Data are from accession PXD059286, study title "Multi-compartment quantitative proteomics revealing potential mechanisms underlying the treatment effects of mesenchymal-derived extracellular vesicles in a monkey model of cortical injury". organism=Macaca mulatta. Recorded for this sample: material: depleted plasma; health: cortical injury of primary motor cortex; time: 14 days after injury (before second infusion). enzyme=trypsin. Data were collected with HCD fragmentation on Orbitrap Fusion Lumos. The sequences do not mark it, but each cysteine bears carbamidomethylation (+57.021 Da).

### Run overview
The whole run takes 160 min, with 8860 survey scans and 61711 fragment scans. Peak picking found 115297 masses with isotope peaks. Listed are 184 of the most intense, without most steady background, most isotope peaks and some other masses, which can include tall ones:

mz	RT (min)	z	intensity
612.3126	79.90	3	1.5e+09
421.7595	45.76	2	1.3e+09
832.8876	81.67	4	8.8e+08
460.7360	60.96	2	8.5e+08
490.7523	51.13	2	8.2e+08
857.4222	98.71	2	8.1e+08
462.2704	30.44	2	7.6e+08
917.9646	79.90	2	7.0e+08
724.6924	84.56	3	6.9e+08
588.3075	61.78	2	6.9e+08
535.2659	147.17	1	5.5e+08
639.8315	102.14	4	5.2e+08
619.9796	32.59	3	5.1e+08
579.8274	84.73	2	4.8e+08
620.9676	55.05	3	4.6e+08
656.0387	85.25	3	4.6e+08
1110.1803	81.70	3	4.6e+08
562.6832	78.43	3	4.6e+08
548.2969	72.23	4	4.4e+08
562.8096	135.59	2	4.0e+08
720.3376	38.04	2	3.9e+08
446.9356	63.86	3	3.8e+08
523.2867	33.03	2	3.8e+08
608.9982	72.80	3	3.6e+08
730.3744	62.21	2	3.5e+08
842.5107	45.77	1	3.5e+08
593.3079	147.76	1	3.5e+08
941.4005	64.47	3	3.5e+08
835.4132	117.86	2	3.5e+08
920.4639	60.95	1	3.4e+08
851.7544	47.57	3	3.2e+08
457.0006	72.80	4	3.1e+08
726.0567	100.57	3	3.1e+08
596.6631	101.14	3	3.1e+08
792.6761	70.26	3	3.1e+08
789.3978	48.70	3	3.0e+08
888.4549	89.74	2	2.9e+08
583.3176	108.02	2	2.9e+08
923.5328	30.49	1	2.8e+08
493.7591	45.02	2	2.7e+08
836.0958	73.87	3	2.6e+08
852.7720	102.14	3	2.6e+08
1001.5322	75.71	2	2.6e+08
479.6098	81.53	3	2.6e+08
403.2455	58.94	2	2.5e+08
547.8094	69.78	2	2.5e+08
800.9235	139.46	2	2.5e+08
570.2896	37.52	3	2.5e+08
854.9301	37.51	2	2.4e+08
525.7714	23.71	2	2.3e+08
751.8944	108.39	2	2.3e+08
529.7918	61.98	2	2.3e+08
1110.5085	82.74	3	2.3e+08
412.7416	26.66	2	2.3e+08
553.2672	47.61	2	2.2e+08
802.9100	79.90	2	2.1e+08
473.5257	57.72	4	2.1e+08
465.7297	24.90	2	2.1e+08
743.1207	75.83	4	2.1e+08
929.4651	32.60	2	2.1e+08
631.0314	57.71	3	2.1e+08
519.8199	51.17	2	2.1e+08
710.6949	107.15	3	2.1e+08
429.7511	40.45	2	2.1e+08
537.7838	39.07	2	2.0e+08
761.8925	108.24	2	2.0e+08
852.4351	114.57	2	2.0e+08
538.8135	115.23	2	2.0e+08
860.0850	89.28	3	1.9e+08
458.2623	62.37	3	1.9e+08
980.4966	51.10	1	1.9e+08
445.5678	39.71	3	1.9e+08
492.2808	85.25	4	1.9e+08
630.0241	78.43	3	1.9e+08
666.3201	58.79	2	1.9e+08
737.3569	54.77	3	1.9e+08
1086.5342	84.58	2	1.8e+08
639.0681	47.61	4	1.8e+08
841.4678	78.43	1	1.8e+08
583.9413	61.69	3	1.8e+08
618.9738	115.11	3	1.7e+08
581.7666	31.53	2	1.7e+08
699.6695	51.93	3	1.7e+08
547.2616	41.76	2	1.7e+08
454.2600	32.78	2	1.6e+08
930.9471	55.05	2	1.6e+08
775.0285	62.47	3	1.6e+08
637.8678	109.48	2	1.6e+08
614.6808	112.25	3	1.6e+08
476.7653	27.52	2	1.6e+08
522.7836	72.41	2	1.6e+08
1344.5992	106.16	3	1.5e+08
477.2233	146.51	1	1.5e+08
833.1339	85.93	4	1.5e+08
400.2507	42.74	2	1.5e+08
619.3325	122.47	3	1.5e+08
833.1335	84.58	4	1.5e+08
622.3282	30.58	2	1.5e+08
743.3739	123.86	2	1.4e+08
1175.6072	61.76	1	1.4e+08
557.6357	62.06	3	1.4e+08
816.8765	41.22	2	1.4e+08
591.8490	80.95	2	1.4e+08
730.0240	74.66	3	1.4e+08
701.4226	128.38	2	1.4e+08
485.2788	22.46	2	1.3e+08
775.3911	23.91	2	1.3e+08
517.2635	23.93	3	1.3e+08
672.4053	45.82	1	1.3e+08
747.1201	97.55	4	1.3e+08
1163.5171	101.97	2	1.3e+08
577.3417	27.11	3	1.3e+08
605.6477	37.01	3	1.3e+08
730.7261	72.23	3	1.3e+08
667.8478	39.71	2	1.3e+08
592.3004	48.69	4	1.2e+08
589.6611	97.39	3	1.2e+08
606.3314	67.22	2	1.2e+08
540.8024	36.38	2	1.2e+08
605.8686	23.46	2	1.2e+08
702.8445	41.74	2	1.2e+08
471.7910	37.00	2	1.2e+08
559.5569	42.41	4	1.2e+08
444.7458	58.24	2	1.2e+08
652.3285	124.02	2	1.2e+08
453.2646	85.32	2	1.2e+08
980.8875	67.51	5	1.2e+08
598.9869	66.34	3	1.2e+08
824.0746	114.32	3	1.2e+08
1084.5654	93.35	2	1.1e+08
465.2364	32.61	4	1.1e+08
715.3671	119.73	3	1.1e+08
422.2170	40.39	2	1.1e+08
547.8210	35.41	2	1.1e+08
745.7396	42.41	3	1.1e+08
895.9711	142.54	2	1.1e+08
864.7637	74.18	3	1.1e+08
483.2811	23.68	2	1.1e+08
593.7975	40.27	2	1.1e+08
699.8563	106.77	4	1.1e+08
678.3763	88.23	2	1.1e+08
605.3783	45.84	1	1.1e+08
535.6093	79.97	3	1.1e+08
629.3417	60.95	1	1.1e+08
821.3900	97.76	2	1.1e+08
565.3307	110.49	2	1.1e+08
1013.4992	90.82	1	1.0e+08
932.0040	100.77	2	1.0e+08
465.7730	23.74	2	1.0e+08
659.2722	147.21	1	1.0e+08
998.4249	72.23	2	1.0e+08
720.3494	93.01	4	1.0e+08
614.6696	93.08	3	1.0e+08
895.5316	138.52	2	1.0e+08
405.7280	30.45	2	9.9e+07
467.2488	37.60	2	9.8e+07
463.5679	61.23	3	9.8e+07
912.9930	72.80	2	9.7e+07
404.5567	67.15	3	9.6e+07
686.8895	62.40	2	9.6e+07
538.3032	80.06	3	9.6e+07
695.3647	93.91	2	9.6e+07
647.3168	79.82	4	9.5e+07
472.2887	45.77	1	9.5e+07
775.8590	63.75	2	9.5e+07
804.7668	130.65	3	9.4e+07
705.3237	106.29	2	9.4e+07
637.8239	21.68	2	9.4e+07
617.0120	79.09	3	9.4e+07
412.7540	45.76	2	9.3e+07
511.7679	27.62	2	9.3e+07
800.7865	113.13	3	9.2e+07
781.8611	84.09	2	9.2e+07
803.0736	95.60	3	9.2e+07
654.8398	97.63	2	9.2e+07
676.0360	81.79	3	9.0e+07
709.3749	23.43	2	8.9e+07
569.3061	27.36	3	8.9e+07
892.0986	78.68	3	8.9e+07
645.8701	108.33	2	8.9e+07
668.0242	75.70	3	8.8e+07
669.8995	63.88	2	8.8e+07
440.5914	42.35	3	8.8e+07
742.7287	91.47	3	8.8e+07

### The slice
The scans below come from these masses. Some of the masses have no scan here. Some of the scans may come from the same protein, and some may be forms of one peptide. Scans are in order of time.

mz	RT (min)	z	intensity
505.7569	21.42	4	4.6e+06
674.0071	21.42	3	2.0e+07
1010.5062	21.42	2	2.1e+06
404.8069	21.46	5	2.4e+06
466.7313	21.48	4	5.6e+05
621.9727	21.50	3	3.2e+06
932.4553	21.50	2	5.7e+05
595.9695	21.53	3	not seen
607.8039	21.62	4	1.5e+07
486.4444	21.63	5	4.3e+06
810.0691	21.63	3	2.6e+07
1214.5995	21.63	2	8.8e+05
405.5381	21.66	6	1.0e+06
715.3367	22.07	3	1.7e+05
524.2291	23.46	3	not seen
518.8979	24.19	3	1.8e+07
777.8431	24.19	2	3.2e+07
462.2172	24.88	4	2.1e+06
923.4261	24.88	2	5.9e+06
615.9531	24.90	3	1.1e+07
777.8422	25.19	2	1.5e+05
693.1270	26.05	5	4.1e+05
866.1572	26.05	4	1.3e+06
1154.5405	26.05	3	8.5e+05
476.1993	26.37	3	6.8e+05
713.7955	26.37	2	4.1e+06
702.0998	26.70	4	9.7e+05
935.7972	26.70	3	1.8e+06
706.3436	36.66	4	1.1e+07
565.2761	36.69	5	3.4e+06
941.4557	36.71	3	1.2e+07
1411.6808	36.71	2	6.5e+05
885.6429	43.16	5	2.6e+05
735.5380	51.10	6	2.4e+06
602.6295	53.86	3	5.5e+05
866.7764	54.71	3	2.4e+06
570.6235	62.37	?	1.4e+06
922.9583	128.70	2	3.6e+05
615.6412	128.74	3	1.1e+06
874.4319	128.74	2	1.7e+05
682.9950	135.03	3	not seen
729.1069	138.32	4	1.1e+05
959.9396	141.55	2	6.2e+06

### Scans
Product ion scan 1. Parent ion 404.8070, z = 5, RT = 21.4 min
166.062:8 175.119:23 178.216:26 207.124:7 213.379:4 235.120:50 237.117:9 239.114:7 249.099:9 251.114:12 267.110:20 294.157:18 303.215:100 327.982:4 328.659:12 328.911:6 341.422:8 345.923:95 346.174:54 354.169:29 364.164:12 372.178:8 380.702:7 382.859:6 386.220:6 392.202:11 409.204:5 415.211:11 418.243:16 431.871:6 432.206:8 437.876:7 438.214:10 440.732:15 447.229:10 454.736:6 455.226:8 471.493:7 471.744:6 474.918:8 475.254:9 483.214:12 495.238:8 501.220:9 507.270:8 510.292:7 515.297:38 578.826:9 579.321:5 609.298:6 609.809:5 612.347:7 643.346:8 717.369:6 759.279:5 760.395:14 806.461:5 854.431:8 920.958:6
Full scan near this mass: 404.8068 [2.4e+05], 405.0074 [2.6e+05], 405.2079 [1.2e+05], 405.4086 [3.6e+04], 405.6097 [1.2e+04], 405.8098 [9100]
Leading candidate: HPHEPHEHGRPPPPDKR (0.99)
From: Histidine-rich glycoprotein (EGK_11809, G7MJ28)
Explained peaks:
  175.119 y1
  207.124 a2
  235.120 b2
  239.114 int. HE-CO
  249.099 int. HE-H2O
  251.114 b4++
  267.110 int. HE
  303.215 y2
  354.169 b3-H2O
  364.164 int. PHE
  372.178 b3
  386.220 y10+++
  418.243 y3
  437.876 b11+++
  438.214 b11+++ isotope
  474.918 y12+++
  475.254 y12+++ isotope
  483.214 b4-H2O
  501.220 b4
  507.270 y13+++
  510.292 y9++
  515.297 y4
  578.826 y10++
  612.347 y5
  643.346 y11++
  760.395 y13++
  806.461 y7

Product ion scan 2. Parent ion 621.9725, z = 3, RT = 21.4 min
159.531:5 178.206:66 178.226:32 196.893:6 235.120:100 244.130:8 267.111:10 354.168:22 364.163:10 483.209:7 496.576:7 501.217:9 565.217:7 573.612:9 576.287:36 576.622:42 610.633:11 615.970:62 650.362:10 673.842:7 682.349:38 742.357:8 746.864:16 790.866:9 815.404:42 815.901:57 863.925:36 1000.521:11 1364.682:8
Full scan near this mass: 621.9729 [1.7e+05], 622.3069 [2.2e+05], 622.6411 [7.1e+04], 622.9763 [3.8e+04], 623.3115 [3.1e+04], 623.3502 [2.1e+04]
Relative to scan 1, the neutral mass is about 156.10 Da lighter. Shared peaks include scan 1's b2 and b4. Shifted by that mass, divided by the ion's charge: that scan's y7 to 650.362 (y6 here), y13++ to 682.349 (y12++ here).
Leading candidate: HPHEPHEHGRPPPPDK (0.90)
From: Histidine-rich glycoprotein (EGK_11809, G7MJ28)
Explained peaks:
  235.120 b2
  244.130 y2-H2O
  267.111 int. HE
  354.168 b3-H2O
  364.163 int. PHE
  483.209 b4-H2O
  501.217 b4
  576.287 y15+++
  576.622 y15+++ isotope
  615.970 parent-H2O+++
  650.362 y6
  673.842 y12-NH3++
  682.349 y12++
  746.864 y13++
  815.404 y14++
  815.901 y14++ isotope
  863.925 y15++
  1000.521 y9

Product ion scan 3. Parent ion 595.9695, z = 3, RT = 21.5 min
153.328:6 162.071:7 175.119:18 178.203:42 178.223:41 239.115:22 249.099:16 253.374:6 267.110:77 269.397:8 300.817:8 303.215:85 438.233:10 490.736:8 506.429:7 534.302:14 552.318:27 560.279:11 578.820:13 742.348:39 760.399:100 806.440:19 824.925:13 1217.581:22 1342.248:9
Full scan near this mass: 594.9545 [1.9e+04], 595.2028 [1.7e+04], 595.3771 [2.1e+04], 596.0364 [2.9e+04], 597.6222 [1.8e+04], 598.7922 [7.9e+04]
Against scan 1, this peptide measures about 234.11 Da lighter. Recurring here: that scan's y1, y2, y10++ and y13++. Shifted by that mass: scan 1's b4 to 267.110 (b2 here).
Leading candidate: HEPHEHGRPPPPDKR (0.90)
From: Histidine-rich glycoprotein (EGK_11809, G7MJ28)
Explained peaks:
  175.119 y1
  239.115 a2
  249.099 b2-H2O
  267.110 b2
  303.215 y2
  438.233 int. PPDK
  578.820 y10++
  742.348 b13++
  760.399 y13++
  824.925 y14++

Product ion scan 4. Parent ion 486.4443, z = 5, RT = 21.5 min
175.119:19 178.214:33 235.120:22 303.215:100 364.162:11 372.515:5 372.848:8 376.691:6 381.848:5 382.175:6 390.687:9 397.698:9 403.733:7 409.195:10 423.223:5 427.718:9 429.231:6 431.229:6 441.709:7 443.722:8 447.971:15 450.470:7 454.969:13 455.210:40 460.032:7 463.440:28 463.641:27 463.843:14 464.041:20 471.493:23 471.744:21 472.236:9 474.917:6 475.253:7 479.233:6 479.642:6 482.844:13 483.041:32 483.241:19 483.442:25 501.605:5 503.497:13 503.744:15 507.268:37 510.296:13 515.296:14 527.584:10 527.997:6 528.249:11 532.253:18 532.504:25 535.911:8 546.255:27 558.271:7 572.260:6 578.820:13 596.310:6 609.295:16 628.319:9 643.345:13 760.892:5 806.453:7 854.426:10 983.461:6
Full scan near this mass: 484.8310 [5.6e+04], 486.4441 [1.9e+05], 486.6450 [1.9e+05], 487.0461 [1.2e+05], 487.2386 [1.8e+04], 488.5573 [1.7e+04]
Against scan 1, the neutral mass is about 408.19 Da heavier. The peaks in common include that scan's y2, y4, y7, y9++, y10++, y11++, y12+++ and y13+++. Moved by the same mass, divided by the ion's charge: that scan's b4++ to 455.210 (b7++ here).
Leading candidate: DHRHPHEPHEHGRPPPPDKR (0.99)
From: Histidine-rich glycoprotein (EGK_11809, G7MJ28)
Explained peaks:
  175.119 y1
  235.120 int. HP
  303.215 y2
  364.162 int. PHE
  381.848 b9+++
  382.175 b6-NH3++
  390.687 b6++
  403.733 y7++
  409.195 b3
  429.231 y11+++
  431.229 int. HRH
  455.210 b7++
  463.440 y19^5
  463.641 y19^5 isotope
  463.843 y19^5 2nd isotope
  464.041 y19^5 3rd isotope
  474.917 y12+++
  475.253 y12+++ isotope
  482.844 parent-H2O^5
  483.041 parent-NH3^5
  483.241 parent-NH3^5 isotope
  483.442 parent-NH3^5 2nd isotope
  503.744 b8++
  507.268 y13+++
  510.296 y9++
  515.296 y4
  528.249 b4-H2O
  546.255 b4
  572.260 b9++
  578.820 y10++
  628.319 y16+++
  643.345 y11++
  806.453 y7

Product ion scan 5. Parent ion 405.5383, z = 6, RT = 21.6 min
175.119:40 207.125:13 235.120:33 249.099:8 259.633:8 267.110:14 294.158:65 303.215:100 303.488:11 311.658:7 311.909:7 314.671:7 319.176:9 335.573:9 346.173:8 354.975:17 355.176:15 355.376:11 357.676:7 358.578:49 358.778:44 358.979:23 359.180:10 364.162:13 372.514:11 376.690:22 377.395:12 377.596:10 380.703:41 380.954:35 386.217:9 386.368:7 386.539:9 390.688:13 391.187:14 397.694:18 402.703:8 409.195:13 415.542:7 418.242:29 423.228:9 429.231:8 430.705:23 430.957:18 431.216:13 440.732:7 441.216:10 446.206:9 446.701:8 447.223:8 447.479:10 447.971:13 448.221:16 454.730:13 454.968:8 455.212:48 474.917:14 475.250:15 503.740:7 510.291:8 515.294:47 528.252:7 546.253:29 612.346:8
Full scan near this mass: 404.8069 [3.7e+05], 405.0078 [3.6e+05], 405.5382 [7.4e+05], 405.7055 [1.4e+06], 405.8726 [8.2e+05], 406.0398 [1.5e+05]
Same neutral mass as scan 4, in a different charge state and at about the same time. Recurring here: scan 4's b7++, b8++, y1, y2, y4, y9++, y11+++ and y12+++.
Leading candidate: DHRHPHEPHEHGRPPPPDKR (0.99)
From: Histidine-rich glycoprotein (EGK_11809, G7MJ28)
Explained peaks:
  175.119 y1
  303.215 y2
  364.162 int. PHE
  386.217 y10+++
  386.368 y19^6
  386.539 y19^6 isotope
  390.688 b6++
  391.187 b3-H2O
  402.703 parent-NH3^6
  409.195 b3
  418.242 y3
  429.231 y11+++
  446.206 b7-H2O++
  455.212 b7++
  474.917 y12+++
  475.250 y12+++ isotope
  503.740 b8++
  510.291 y9++
  515.294 y4
  546.253 b4
  612.346 y5

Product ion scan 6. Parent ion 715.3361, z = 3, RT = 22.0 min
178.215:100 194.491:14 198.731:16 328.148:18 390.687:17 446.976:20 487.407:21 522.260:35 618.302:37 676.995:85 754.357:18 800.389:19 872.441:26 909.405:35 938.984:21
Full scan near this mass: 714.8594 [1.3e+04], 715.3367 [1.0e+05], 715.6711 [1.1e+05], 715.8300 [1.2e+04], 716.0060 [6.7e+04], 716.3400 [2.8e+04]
Leading candidate: DHRHPHEPHEHGRPPPPD (0.90)
From: Histidine-rich glycoprotein (EGK_11809, G7MJ28)
Explained peaks:
  328.148 y3
  390.687 b6++
  522.260 y5
  618.302 y11++
  676.995 y17+++
  872.441 y8
  909.405 b7

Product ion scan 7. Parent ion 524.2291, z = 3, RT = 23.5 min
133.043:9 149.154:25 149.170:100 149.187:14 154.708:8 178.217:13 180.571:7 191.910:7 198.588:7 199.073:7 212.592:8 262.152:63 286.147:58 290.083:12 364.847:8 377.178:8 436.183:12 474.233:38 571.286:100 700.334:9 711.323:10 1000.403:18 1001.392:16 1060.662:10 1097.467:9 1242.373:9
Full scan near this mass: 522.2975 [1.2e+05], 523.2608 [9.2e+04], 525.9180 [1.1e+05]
Leading candidate: KHW[Oxidation]NECEPPDSR (0.70) / KH[Oxidation]WNECEPPDSR (0.05)
The doubt is over which residue is modified.
From: Histidine-rich glycoprotein (EGK_11809, G7MJ28), if the peptide is right
Explained peaks for the first candidate:
  133.043 Imm-C(cam)
  262.152 y2
  286.147 y5++
  290.083 int. EC
  377.178 y3
  436.183 b6++
  474.233 y4
  571.286 y5
  700.334 y6
  711.323 b5
  1000.403 b7
  1097.467 b8

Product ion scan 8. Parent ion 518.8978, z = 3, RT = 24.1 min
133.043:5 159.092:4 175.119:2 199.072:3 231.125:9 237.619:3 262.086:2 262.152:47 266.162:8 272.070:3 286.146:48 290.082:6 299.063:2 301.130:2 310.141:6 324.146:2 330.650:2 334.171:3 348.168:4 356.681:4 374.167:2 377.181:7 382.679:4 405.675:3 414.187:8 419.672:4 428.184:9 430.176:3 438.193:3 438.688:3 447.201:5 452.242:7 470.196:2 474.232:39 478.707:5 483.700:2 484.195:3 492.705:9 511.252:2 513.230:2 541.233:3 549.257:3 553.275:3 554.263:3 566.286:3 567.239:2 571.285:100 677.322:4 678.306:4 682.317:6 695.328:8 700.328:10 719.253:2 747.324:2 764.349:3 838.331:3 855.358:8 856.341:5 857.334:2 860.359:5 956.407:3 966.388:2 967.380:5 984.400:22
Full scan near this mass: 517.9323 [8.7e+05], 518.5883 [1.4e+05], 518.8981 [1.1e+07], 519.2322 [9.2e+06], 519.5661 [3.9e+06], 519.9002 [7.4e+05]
Leading candidate: KHWNECEPPDSR (0.99)
From: Histidine-rich glycoprotein (EGK_11809, G7MJ28)
Explained peaks:
  133.043 Imm-C(cam)
  159.092 Imm-W
  175.119 y1
  237.619 y4++
  262.086 int. EC-CO
  262.152 y2
  266.162 b2
  272.070 int. EC-H2O
  286.146 y5++
  290.082 int. EC
  301.130 int. WN
  310.141 int. PPD
  324.146 int. HW
  348.168 b5++
  377.181 y3
  419.672 b6-NH3++
  428.184 b6++
  430.176 int. WNE
  438.193 int. HWN
  452.242 b3
  474.232 y4
  483.700 b7-H2O++
  484.195 b7-NH3++
  492.705 b7++
  541.233 b8++
  549.257 b4-NH3
  553.275 y5-H2O
  554.263 y5-NH3
  566.286 b4
  571.285 y5
  677.322 b5-H2O
  678.306 b5-NH3
  682.317 y6-H2O
  695.328 b5
  700.328 y6
  838.331 b6-NH3
  855.358 b6
  860.359 y7
  956.407 a7
  966.388 b7-H2O
  967.380 b7-NH3
  984.400 b7

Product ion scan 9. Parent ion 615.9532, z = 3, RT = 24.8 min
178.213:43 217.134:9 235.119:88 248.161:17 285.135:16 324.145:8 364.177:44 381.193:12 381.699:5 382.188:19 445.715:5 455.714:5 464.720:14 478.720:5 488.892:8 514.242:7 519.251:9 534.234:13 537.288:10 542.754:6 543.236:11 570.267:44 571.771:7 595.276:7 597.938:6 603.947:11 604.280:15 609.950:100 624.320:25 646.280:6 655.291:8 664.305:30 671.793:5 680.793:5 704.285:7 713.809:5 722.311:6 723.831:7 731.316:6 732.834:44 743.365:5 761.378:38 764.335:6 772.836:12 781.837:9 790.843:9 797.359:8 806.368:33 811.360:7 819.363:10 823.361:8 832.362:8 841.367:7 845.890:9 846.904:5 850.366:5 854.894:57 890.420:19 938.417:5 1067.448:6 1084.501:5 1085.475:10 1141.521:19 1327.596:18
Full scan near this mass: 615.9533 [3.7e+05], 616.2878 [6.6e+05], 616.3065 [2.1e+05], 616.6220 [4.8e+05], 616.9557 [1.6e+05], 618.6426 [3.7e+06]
Leading candidate: HPFHWGGHEHSSTTTK (0.99)
From: Histidine-rich glycoprotein (EGK_11809, G7MJ28)
Explained peaks:
  235.119 b2
  248.161 y2
  285.135 int. FH
  324.145 int. HW
  364.177 b3-H2O
  381.193 y7++
  382.188 b3
  445.715 y8++
  478.720 b8++
  488.892 y13+++
  514.242 y9++
  519.251 b4
  534.234 b9-H2O++
  537.288 y5
  542.754 y10++
  543.236 b9++
  570.267 y15+++
  609.950 parent-H2O+++
  624.320 y6
  646.280 b11-H2O++
  655.291 b11++
  664.305 y12++
  723.831 y13-H2O++
  732.834 y13++
  743.365 y7-H2O
  761.378 y7
  790.843 b14-H2O++
  797.359 y14-H2O++
  806.368 y14++
  819.363 b7
  841.367 b15-H2O++
  845.890 y15-H2O++
  850.366 b15++
  854.894 y15++
  890.420 y8
  938.417 b8-H2O
  1067.448 b9-H2O
  1084.501 y10
  1085.475 b9
  1141.521 y11
  1327.596 y12

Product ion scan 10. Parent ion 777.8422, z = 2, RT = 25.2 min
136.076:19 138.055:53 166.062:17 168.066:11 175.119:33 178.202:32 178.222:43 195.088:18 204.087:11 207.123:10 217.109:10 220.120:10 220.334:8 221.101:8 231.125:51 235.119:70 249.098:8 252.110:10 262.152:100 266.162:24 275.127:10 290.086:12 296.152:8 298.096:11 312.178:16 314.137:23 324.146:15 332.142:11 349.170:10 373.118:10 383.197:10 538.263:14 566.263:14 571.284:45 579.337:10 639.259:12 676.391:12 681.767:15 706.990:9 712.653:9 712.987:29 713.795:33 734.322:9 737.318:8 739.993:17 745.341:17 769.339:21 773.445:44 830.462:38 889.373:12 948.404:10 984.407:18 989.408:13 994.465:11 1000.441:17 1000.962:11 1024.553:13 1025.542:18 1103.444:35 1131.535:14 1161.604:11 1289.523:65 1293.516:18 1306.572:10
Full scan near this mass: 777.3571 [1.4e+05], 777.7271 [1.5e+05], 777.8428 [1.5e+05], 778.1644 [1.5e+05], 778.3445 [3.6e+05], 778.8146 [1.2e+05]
Same neutral mass as scan 8, at another charge. The peaks in common include scan 8's b2, b7, y1, y2 and y5.
Leading candidate: KHWNECEPPDSR (0.99)
From: Histidine-rich glycoprotein (EGK_11809, G7MJ28)
Explained peaks:
  175.119 y1
  262.152 y2
  266.162 b2
  571.284 y5
  713.795 y11++
  984.407 b7
  989.408 y8
  1103.444 y9
  1289.523 y10

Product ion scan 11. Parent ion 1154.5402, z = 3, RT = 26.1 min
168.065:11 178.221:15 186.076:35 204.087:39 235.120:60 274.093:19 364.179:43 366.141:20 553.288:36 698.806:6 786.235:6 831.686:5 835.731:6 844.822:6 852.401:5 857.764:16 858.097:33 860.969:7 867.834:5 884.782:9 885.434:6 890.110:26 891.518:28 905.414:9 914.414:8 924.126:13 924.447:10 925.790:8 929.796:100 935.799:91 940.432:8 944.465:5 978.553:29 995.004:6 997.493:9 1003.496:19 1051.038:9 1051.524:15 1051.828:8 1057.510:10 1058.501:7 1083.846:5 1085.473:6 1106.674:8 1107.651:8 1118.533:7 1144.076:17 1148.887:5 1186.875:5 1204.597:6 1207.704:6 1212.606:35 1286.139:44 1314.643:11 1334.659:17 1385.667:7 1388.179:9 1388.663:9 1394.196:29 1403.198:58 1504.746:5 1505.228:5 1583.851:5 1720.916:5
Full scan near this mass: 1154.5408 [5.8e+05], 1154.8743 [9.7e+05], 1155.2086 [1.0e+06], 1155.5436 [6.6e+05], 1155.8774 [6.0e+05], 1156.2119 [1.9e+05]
Leading candidate: HPFHWGGHEHSSTTTKSPLKPHGSR plus O-linked sugar of composition HexNAc1Hex1NeuAc1 (+656.228 Da), site not determined (0.90)
From: Histidine-rich glycoprotein (EGK_11809, G7MJ28)
Explained peaks:
  168.065 HexNAc-2H2O oxonium
  186.076 HexNAc-H2O oxonium
  204.087 HexNAc oxonium
  235.120 b2
  274.093 NeuAc-H2O oxonium
  364.179 b3-H2O
  366.141 HexHexNAc oxonium
  553.288 y5
  698.806 b12++
  857.764 y23+++
  858.097 y23+++ isotope
  860.969 y16++
  890.110 y24+++
  891.518 y8
  905.414 b16-H2O++
  914.414 b16++
  935.799 Y0+++
  978.553 y9
  1003.496 Y1+++
  1051.038 y20++
  1085.473 b9
  1118.533 b20-NH3++
  1144.076 y21++
  1207.704 y11
  1212.606 y22++
  1286.139 y23++
  1334.659 y24++
  1403.198 Y0++
  1504.746 Y1++
  1583.851 y15
  1720.916 y16

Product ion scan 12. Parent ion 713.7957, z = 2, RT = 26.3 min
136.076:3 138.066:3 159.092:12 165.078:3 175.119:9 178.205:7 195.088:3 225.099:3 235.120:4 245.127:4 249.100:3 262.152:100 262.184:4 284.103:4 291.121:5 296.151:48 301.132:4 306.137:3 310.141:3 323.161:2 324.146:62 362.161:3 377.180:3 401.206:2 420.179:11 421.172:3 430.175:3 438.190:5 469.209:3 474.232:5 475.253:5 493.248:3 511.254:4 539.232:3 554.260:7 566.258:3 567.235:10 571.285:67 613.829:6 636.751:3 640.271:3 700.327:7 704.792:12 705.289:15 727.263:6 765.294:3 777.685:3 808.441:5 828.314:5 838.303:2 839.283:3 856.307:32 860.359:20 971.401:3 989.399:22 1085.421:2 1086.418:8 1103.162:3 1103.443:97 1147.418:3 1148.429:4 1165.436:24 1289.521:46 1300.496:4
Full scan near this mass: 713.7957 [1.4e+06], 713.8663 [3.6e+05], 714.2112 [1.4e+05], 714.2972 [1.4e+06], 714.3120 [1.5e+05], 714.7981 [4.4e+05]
Against scan 10, the neutral mass is about 128.09 Da lighter. Shared peaks include scan 10's y1, y2, y5, y8, y9 and y10. Shifted by that mass: scan 10's b7 to 856.307 (b6 here).
Leading candidate: HWNECEPPDSR (0.99)
From: Histidine-rich glycoprotein (EGK_11809, G7MJ28)
Explained peaks:
  159.092 Imm-W
  175.119 y1
  245.127 y2-NH3
  262.152 y2
  296.151 a2
  301.132 int. WN
  306.137 b2-H2O
  310.141 int. PPD
  324.146 b2
  377.180 y3
  420.179 b3-H2O
  430.175 int. WNE
  438.190 b3
  474.232 y4
  554.260 y5-NH3
  567.235 b4
  571.285 y5
  636.751 y10-NH3++
  700.327 y6
  704.792 parent-H2O++
  705.289 parent-H2O++ isotope
  727.263 b5
  828.314 a6
  838.303 b6-H2O
  839.283 b6-NH3
  856.307 b6
  860.359 y7
  989.399 y8
  1086.418 y9-NH3
  1103.443 y9
  1165.436 b9
  1289.521 y10

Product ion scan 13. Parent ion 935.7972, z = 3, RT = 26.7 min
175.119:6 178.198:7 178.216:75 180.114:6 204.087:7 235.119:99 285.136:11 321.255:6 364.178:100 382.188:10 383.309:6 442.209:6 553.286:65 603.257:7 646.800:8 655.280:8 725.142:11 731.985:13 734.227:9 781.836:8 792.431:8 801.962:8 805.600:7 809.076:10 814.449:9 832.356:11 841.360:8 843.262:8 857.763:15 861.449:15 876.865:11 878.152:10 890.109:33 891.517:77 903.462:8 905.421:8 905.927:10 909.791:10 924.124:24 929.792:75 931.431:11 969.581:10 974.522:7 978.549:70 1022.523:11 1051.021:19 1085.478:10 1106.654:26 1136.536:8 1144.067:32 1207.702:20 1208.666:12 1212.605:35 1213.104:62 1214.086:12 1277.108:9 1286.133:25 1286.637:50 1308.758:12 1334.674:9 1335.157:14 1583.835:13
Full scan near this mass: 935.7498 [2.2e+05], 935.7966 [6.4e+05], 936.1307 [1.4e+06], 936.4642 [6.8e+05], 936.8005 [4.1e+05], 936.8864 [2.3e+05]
Relative to scan 9, this peptide measures about 959.53 Da heavier. Shared peaks include scan 9's b2, b3, b9 and b11++. Moved by the same mass, divided by the ion's charge: scan 9's y2 to 1207.702 (y11 here), y6 to 1583.835 (y15 here), y10++ to 1022.523 (y19++ here), y12++ to 1144.067 (y21++ here), y13++ to 1212.605 (y22++ here).
Leading candidate: HPFHWGGHEHSSTTTKSPLKPHGSR (0.99)
From: Histidine-rich glycoprotein (EGK_11809, G7MJ28)
Explained peaks:
  175.119 y1
  235.119 b2
  285.136 int. FH
  364.178 b3-H2O
  382.188 b3
  553.286 y5
  655.280 b11++
  792.431 y15++
  841.360 b15-H2O++
  857.763 y23+++
  890.109 y24+++
  891.517 y8
  905.421 b16-H2O++
  905.927 b16-H2O++ isotope
  929.792 parent-H2O+++
  978.549 y9
  1022.523 y19++
  1051.021 y20++
  1085.478 b9
  1106.654 y10
  1144.067 y21++
  1207.702 y11
  1212.605 y22++
  1213.104 y22++ isotope
  1286.133 y23++
  1286.637 y23++ isotope
  1308.758 y12
  1334.674 y24++
  1583.835 y15

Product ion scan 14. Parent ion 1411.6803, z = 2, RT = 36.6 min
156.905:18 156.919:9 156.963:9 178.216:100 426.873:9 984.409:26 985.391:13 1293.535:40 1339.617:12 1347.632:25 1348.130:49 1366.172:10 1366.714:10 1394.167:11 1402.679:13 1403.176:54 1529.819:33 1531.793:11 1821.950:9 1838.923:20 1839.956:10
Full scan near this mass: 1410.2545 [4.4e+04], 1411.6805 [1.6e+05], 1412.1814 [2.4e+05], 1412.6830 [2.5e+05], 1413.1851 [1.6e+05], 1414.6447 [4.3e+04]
Compared with scan 8, the neutral mass is about 1267.67 Da heavier. The peaks in common include that scan's b7. Moved by the same mass: scan 8's y2 to 1529.819 (y13 here), y5 to 1838.923 (y16 here).
Leading candidate: KHWNECEPPDSRRPSEIVIGQCK (0.60)
From: Histidine-rich glycoprotein (EGK_11809, G7MJ28), if the peptide is right
Explained peaks:
  984.409 b7
  1293.535 b10
  1347.632 y22++
  1348.130 y22++ isotope
  1402.679 parent-H2O++
  1403.176 parent-NH3++
  1529.819 y13
  1821.950 y16-NH3
  1838.923 y16

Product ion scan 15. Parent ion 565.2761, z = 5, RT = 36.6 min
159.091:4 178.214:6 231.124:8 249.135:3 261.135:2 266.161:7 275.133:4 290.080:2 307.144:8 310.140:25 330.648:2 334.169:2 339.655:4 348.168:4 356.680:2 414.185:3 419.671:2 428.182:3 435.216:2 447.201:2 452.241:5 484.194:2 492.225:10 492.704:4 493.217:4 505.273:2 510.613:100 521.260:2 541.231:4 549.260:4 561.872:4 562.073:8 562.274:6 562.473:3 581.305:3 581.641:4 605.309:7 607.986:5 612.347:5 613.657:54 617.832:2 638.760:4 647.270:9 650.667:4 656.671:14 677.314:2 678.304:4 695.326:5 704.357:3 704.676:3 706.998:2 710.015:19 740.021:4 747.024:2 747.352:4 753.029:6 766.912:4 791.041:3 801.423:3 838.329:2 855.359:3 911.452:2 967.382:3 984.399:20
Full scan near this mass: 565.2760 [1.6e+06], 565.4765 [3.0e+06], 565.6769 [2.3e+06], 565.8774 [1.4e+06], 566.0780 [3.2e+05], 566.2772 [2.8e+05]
Relative to scan 8, the neutral mass is about 1267.67 Da heavier. The peaks in common include that scan's b3, b5, b5++, b6, b6++, b7, b7++ and b8++.
Leading candidate: KHWNECEPPDSRRPSEIVIGQCK (0.99)
From: Histidine-rich glycoprotein (EGK_11809, G7MJ28)
Explained peaks:
  159.091 Imm-W
  249.135 b2-NH3
  266.161 b2
  275.133 b4-NH3++
  290.080 int. EC
  307.144 y2
  310.140 int. PPD
  339.655 b5-NH3++
  348.168 b5++
  419.671 b6-NH3++
  428.182 b6++
  435.216 b3-NH3
  452.241 b3
  484.194 b7-NH3++
  492.225 y4
  492.704 b7++
  510.613 y13+++
  541.231 b8++
  549.260 b4-NH3
  561.872 parent-NH3^5
  562.073 parent-NH3^5 isotope
  562.274 parent-NH3^5 2nd isotope
  562.473 parent-NH3^5 3rd isotope
  581.305 y15+++
  581.641 y15+++ isotope
  605.309 y5
  613.657 y16+++
  638.760 b10-NH3++
  647.270 b10++
  656.671 y17+++
  677.314 b5-H2O
  678.304 b5-NH3
  695.326 b5
  706.998 b17+++
  710.015 y18+++
  740.021 b18+++
  753.029 y19+++
  791.041 y20+++
  838.329 b6-NH3
  855.359 b6
  967.382 b7-NH3
  984.399 b7

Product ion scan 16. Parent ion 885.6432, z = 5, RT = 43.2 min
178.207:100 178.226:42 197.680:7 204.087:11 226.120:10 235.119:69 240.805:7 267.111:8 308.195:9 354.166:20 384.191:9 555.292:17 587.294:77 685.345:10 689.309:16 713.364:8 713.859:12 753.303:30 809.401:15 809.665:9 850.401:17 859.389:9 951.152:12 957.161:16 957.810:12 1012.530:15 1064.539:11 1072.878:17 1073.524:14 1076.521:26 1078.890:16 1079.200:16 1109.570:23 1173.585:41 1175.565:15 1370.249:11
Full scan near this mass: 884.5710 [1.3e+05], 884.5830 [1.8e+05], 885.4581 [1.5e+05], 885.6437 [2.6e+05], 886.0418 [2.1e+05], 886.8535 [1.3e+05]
Leading candidate: HPHEPHEHGRPPPPDKRDHLHGPPLPQGTPPLLPM[Oxidation]SCSR (0.60)
From: Histidine-rich glycoprotein (EGK_11809, G7MJ28), if the peptide is right
Explained peaks:
  226.120 int. PQ
  235.119 b2
  267.111 int. HE
  308.195 int. PPL
  354.166 b3-H2O
  384.191 int. PQGT
  555.292 y10-CH4SO++
  587.294 y10++
  689.309 y6-CH4SO
  753.303 y6
  850.401 b15-H2O++
  859.389 b15++
  1012.530 y9-CH4SO
  1076.521 y9
  1173.585 y10
  1175.565 b20-NH3++

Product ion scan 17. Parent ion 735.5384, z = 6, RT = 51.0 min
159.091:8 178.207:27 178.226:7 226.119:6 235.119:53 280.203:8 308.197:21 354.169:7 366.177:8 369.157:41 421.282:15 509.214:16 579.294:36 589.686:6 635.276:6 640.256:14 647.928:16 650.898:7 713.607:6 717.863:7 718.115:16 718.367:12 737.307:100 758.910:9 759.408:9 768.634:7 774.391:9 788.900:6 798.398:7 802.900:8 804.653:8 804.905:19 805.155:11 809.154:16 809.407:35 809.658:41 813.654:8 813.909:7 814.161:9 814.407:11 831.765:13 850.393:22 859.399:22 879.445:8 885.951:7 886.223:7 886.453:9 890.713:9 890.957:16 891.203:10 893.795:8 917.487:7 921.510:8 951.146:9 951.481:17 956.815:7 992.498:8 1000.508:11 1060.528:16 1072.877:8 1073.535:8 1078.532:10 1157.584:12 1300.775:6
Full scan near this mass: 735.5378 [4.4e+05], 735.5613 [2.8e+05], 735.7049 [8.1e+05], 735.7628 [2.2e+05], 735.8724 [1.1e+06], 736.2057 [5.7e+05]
Leading candidate: HPHEPHEHGRPPPPDKRDHLHGPPLPQGTPPLLPMSCSR (0.60)
From: Histidine-rich glycoprotein (EGK_11809, G7MJ28), if the peptide is right
Explained peaks:
  235.119 b2
  308.197 int. PPL
  354.169 b3-H2O
  366.177 int. DHL
  369.157 y6++
  421.282 int. PPLL
  509.214 y4
  579.294 y10++
  640.256 y5
  737.307 y6
  850.393 y7
  859.399 b15++
  956.815 b25+++
  992.498 b17-H2O++
  1060.528 y9
  1157.584 y10

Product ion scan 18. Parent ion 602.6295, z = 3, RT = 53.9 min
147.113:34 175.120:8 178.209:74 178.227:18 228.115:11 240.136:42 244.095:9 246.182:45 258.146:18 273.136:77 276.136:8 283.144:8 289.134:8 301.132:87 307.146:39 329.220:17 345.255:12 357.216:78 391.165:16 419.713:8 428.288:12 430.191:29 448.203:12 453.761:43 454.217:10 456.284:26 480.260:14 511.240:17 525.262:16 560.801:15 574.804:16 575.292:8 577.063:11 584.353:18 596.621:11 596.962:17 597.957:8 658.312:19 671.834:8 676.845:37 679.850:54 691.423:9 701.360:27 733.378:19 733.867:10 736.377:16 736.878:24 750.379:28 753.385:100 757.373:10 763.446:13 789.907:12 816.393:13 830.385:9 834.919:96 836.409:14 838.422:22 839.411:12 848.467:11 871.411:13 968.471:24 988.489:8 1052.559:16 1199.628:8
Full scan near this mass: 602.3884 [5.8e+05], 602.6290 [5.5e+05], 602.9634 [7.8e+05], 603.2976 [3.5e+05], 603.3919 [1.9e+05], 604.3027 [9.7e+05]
Leading candidate: HYFPRHPNVFGFCK (0.99)
From: Histidine-rich glycoprotein (EGK_11809, G7MJ28)
Explained peaks:
  147.113 y1
  273.136 a2
  289.134 y2-H2O
  301.132 b2
  307.146 y2
  419.713 b6++
  430.191 b3-H2O
  448.203 b3
  454.217 y3
  511.240 y4
  525.262 b8++
  574.804 b9++
  596.621 parent-H2O+++
  596.962 parent-NH3+++
  658.312 y5
  676.845 b11++
  679.850 y11++
  701.360 b5
  750.379 b12++
  753.385 y12++
  757.373 y6
  830.385 b13++
  834.919 y13++
  838.422 b6
  871.411 y7
  968.471 y8

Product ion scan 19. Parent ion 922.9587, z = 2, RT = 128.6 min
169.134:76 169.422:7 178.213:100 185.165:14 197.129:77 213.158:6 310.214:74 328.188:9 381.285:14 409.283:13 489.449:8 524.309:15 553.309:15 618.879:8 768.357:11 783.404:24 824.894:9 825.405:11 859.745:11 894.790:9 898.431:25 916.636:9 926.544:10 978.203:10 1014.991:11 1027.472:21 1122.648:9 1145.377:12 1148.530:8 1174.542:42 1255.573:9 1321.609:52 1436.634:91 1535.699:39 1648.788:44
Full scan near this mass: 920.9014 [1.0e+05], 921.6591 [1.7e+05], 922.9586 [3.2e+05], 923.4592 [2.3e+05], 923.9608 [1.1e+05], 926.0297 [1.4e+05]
Leading candidate: PVLVDFFEDTESYRK (0.99)
From: Histidine-rich glycoprotein (EGK_11809, G7MJ28)
Explained peaks:
  169.134 a2
  197.129 b2
  310.214 b3
  328.188 int. LVD
  381.285 a4
  409.283 b4
  524.309 b5
  553.309 y4
  768.357 y12++
  783.404 y6
  824.894 y13++
  898.431 y7
  1027.472 y8
  1174.542 y9
  1321.609 y10
  1436.634 y11
  1535.699 y12
  1648.788 y13

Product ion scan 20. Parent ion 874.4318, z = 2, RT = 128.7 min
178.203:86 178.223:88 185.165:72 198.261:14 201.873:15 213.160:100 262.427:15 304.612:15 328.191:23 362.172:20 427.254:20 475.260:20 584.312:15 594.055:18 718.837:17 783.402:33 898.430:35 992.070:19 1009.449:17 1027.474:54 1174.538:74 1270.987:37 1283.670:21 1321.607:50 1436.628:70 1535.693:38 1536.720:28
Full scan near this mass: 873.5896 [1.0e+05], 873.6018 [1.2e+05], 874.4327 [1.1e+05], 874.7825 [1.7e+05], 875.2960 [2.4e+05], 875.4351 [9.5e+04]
Relative to scan 19, this peptide measures about 97.05 Da lighter. Shared peaks include that scan's y6, y7, y8, y9, y10, y11 and y12. Moved by the same mass: scan 19's b3 to 213.160 (b2 here), b5 to 427.254 (b4 here).
Leading candidate: VLVDFFEDTESYRK (0.99)
From: Histidine-rich glycoprotein (EGK_11809, G7MJ28)
Explained peaks:
  185.165 a2
  213.160 b2
  362.172 int. VDF
  427.254 b4
  783.402 y6
  898.430 y7
  1009.449 y8-H2O
  1027.474 y8
  1174.538 y9
  1321.607 y10
  1436.628 y11
  1535.693 y12

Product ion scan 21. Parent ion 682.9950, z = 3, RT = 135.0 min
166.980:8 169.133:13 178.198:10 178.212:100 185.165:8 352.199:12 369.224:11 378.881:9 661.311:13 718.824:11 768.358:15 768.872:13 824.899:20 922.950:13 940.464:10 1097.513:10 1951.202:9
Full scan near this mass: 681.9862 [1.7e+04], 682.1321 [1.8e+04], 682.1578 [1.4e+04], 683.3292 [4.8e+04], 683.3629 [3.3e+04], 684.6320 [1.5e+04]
Leading candidate: DSPVLVDFFEDTESYRK (0.90)
From: Histidine-rich glycoprotein (EGK_11809, G7MJ28)
Explained peaks:
  661.311 y10++
  718.824 y11++
  768.358 y12++
  824.899 y13++

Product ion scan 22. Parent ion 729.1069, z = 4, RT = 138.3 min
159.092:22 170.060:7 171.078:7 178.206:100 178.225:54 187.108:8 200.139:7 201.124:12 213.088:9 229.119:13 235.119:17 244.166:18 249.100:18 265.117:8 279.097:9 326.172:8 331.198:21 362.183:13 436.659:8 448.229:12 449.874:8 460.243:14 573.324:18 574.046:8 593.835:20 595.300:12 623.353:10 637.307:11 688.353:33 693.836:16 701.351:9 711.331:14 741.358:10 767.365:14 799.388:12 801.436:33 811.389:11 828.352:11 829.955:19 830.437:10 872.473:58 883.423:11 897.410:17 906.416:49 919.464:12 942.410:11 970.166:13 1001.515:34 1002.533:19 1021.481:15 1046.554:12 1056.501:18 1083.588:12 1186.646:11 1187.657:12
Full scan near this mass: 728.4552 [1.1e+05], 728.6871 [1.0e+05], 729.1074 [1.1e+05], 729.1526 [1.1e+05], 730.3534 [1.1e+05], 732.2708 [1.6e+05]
Leading candidate: HPNVFGFCKADLFYDVEALDLESPK selected as M+2 (0.99)
From: Histidine-rich glycoprotein (EGK_11809, G7MJ28)
Explained peaks:
  200.139 int. KA
  201.124 int. DL-CO
  229.119 int. DL
  235.119 b2
  244.166 y2
  279.097 int. YD
  331.198 y3
  448.229 b4
  460.243 y4
  573.324 y5
  595.300 b5
  688.353 y6
  693.836 b12++
  767.365 b13++
  799.388 b7
  801.436 y7
  872.473 y8
  897.410 b15-H2O++
  906.416 b15++
  1001.515 y9

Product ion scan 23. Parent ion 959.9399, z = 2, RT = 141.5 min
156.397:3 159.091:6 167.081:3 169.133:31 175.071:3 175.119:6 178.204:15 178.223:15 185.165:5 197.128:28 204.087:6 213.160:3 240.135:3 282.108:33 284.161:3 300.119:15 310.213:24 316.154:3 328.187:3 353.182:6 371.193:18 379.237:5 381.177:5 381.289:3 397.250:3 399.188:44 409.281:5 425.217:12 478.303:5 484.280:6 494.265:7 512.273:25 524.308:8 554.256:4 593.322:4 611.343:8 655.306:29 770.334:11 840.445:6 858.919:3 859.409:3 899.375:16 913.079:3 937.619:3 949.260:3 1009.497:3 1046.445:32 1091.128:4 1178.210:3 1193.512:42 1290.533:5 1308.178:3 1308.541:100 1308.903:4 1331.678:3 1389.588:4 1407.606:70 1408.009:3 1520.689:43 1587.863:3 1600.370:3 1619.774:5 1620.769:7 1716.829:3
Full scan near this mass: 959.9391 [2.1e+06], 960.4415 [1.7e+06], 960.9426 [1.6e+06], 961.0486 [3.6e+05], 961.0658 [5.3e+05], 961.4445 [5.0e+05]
Leading candidate: DSPVLVDFFEDTESYR (0.99)
From: Histidine-rich glycoprotein (EGK_11809, G7MJ28)
Explained peaks:
  169.133 int. PV-CO
  175.071 a2
  175.119 y1
  185.165 int. VL-CO
  197.128 int. PV
  213.160 int. VL
  282.108 b3-H2O
  284.161 int. SPV
  300.119 b3
  310.213 int. PVL
  328.187 int. LVD
  371.193 a4
  381.177 b4-H2O
  399.188 b4
  409.281 int. PVLV
  425.217 y3
  484.280 a5
  494.265 b5-H2O
  512.273 b5
  524.308 int. PVLVD
  554.256 y4
  593.322 b6-H2O
  611.343 b6
  655.306 y5
  770.334 y6
  858.919 y14++
  899.375 y7
  1046.445 y8
  1193.512 y9
  1290.533 y10-H2O
  1308.541 y10
  1389.588 y11-H2O
  1407.606 y11
  1520.689 y12
  1619.774 y13
  1620.769 y13 isotope
  1716.829 y14

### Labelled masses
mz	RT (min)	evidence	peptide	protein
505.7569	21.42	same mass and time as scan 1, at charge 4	HPHEPHEHGRPPPPDKR	Histidine-rich glycoprotein (G7MJ28)
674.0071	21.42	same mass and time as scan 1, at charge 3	HPHEPHEHGRPPPPDKR	Histidine-rich glycoprotein (G7MJ28)
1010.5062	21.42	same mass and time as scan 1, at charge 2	HPHEPHEHGRPPPPDKR	Histidine-rich glycoprotein (G7MJ28)
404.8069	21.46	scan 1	HPHEPHEHGRPPPPDKR	Histidine-rich glycoprotein (G7MJ28)
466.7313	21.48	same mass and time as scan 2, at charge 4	HPHEPHEHGRPPPPDK	Histidine-rich glycoprotein (G7MJ28)
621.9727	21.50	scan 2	HPHEPHEHGRPPPPDK	Histidine-rich glycoprotein (G7MJ28)
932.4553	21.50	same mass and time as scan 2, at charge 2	HPHEPHEHGRPPPPDK	Histidine-rich glycoprotein (G7MJ28)
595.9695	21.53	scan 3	HEPHEHGRPPPPDKR	Histidine-rich glycoprotein (G7MJ28)
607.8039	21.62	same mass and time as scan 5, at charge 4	DHRHPHEPHEHGRPPPPDKR	Histidine-rich glycoprotein (G7MJ28)
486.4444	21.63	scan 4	DHRHPHEPHEHGRPPPPDKR	Histidine-rich glycoprotein (G7MJ28)
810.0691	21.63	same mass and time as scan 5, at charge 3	DHRHPHEPHEHGRPPPPDKR	Histidine-rich glycoprotein (G7MJ28)
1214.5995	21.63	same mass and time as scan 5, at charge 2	DHRHPHEPHEHGRPPPPDKR	Histidine-rich glycoprotein (G7MJ28)
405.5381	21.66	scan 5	DHRHPHEPHEHGRPPPPDKR	Histidine-rich glycoprotein (G7MJ28)
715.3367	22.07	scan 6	DHRHPHEPHEHGRPPPPD	Histidine-rich glycoprotein (G7MJ28)
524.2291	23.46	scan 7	KHW[Oxidation]NECEPPDSR (uncertain)	Histidine-rich glycoprotein (G7MJ28), if the peptide is right
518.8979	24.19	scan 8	KHWNECEPPDSR	Histidine-rich glycoprotein (G7MJ28)
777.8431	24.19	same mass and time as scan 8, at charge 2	KHWNECEPPDSR	Histidine-rich glycoprotein (G7MJ28)
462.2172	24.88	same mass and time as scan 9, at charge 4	HPFHWGGHEHSSTTTK	Histidine-rich glycoprotein (G7MJ28)
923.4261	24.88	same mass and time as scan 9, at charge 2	HPFHWGGHEHSSTTTK	Histidine-rich glycoprotein (G7MJ28)
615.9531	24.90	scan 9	HPFHWGGHEHSSTTTK	Histidine-rich glycoprotein (G7MJ28)
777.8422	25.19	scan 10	KHWNECEPPDSR	Histidine-rich glycoprotein (G7MJ28)
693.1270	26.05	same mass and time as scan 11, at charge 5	HPFHWGGHEHSSTTTKSPLKPHGSR plus O-linked sugar of composition HexNAc1Hex1NeuAc1 (+656.228 Da), site not determined	Histidine-rich glycoprotein (G7MJ28)
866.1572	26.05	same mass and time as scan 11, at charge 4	HPFHWGGHEHSSTTTKSPLKPHGSR with O-linked sugar of composition HexNAc1Hex1NeuAc1 (+656.228 Da); the site is not settled	Histidine-rich glycoprotein (G7MJ28)
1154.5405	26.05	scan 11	HPFHWGGHEHSSTTTKSPLKPHGSR with O-linked sugar of composition HexNAc1Hex1NeuAc1 (+656.228 Da) (unlocalised)	Histidine-rich glycoprotein (G7MJ28)
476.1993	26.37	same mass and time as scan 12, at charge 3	HWNECEPPDSR	Histidine-rich glycoprotein (G7MJ28)
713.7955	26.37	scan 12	HWNECEPPDSR	Histidine-rich glycoprotein (G7MJ28)
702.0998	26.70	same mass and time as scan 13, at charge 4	HPFHWGGHEHSSTTTKSPLKPHGSR	Histidine-rich glycoprotein (G7MJ28)
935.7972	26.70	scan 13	HPFHWGGHEHSSTTTKSPLKPHGSR	Histidine-rich glycoprotein (G7MJ28)
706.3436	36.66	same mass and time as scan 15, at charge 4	KHWNECEPPDSRRPSEIVIGQCK	Histidine-rich glycoprotein (G7MJ28)
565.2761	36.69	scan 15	KHWNECEPPDSRRPSEIVIGQCK	Histidine-rich glycoprotein (G7MJ28)
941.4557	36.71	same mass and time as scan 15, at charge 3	KHWNECEPPDSRRPSEIVIGQCK	Histidine-rich glycoprotein (G7MJ28)
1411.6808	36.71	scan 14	KHWNECEPPDSRRPSEIVIGQCK (uncertain)	Histidine-rich glycoprotein (G7MJ28), if the peptide is right
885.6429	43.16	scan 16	HPHEPHEHGRPPPPDKRDHLHGPPLPQGTPPLLPM[Oxidation]SCSR (uncertain)	Histidine-rich glycoprotein (G7MJ28), if the peptide is right
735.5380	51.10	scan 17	HPHEPHEHGRPPPPDKRDHLHGPPLPQGTPPLLPMSCSR (uncertain)	Histidine-rich glycoprotein (G7MJ28), if the peptide is right
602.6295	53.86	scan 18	HYFPRHPNVFGFCK	Histidine-rich glycoprotein (G7MJ28)
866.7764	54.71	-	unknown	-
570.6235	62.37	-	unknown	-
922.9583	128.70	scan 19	PVLVDFFEDTESYRK	Histidine-rich glycoprotein (G7MJ28)
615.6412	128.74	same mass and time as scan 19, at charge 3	PVLVDFFEDTESYRK	Histidine-rich glycoprotein (G7MJ28)
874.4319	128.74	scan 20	VLVDFFEDTESYRK	Histidine-rich glycoprotein (G7MJ28)
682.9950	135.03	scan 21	DSPVLVDFFEDTESYRK	Histidine-rich glycoprotein (G7MJ28)
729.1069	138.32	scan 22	HPNVFGFCKADLFYDVEALDLESPK selected as M+2	Histidine-rich glycoprotein (G7MJ28)
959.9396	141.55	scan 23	DSPVLVDFFEDTESYR	Histidine-rich glycoprotein (G7MJ28)

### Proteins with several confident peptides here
- Scans 1, 2, 3, 4, 5, 6, 8, 9, 10, 11, 12, 13, 15, 18, 19, 20, 21, 22 and 23: 16 peptides of Histidine-rich glycoprotein (EGK_11809, G7MJ28). These scans cover residues 84-106, 140-156, 206-235 and 261-305 of its 520 residues. Scans 7, 14, 16 and 17 may belong here too.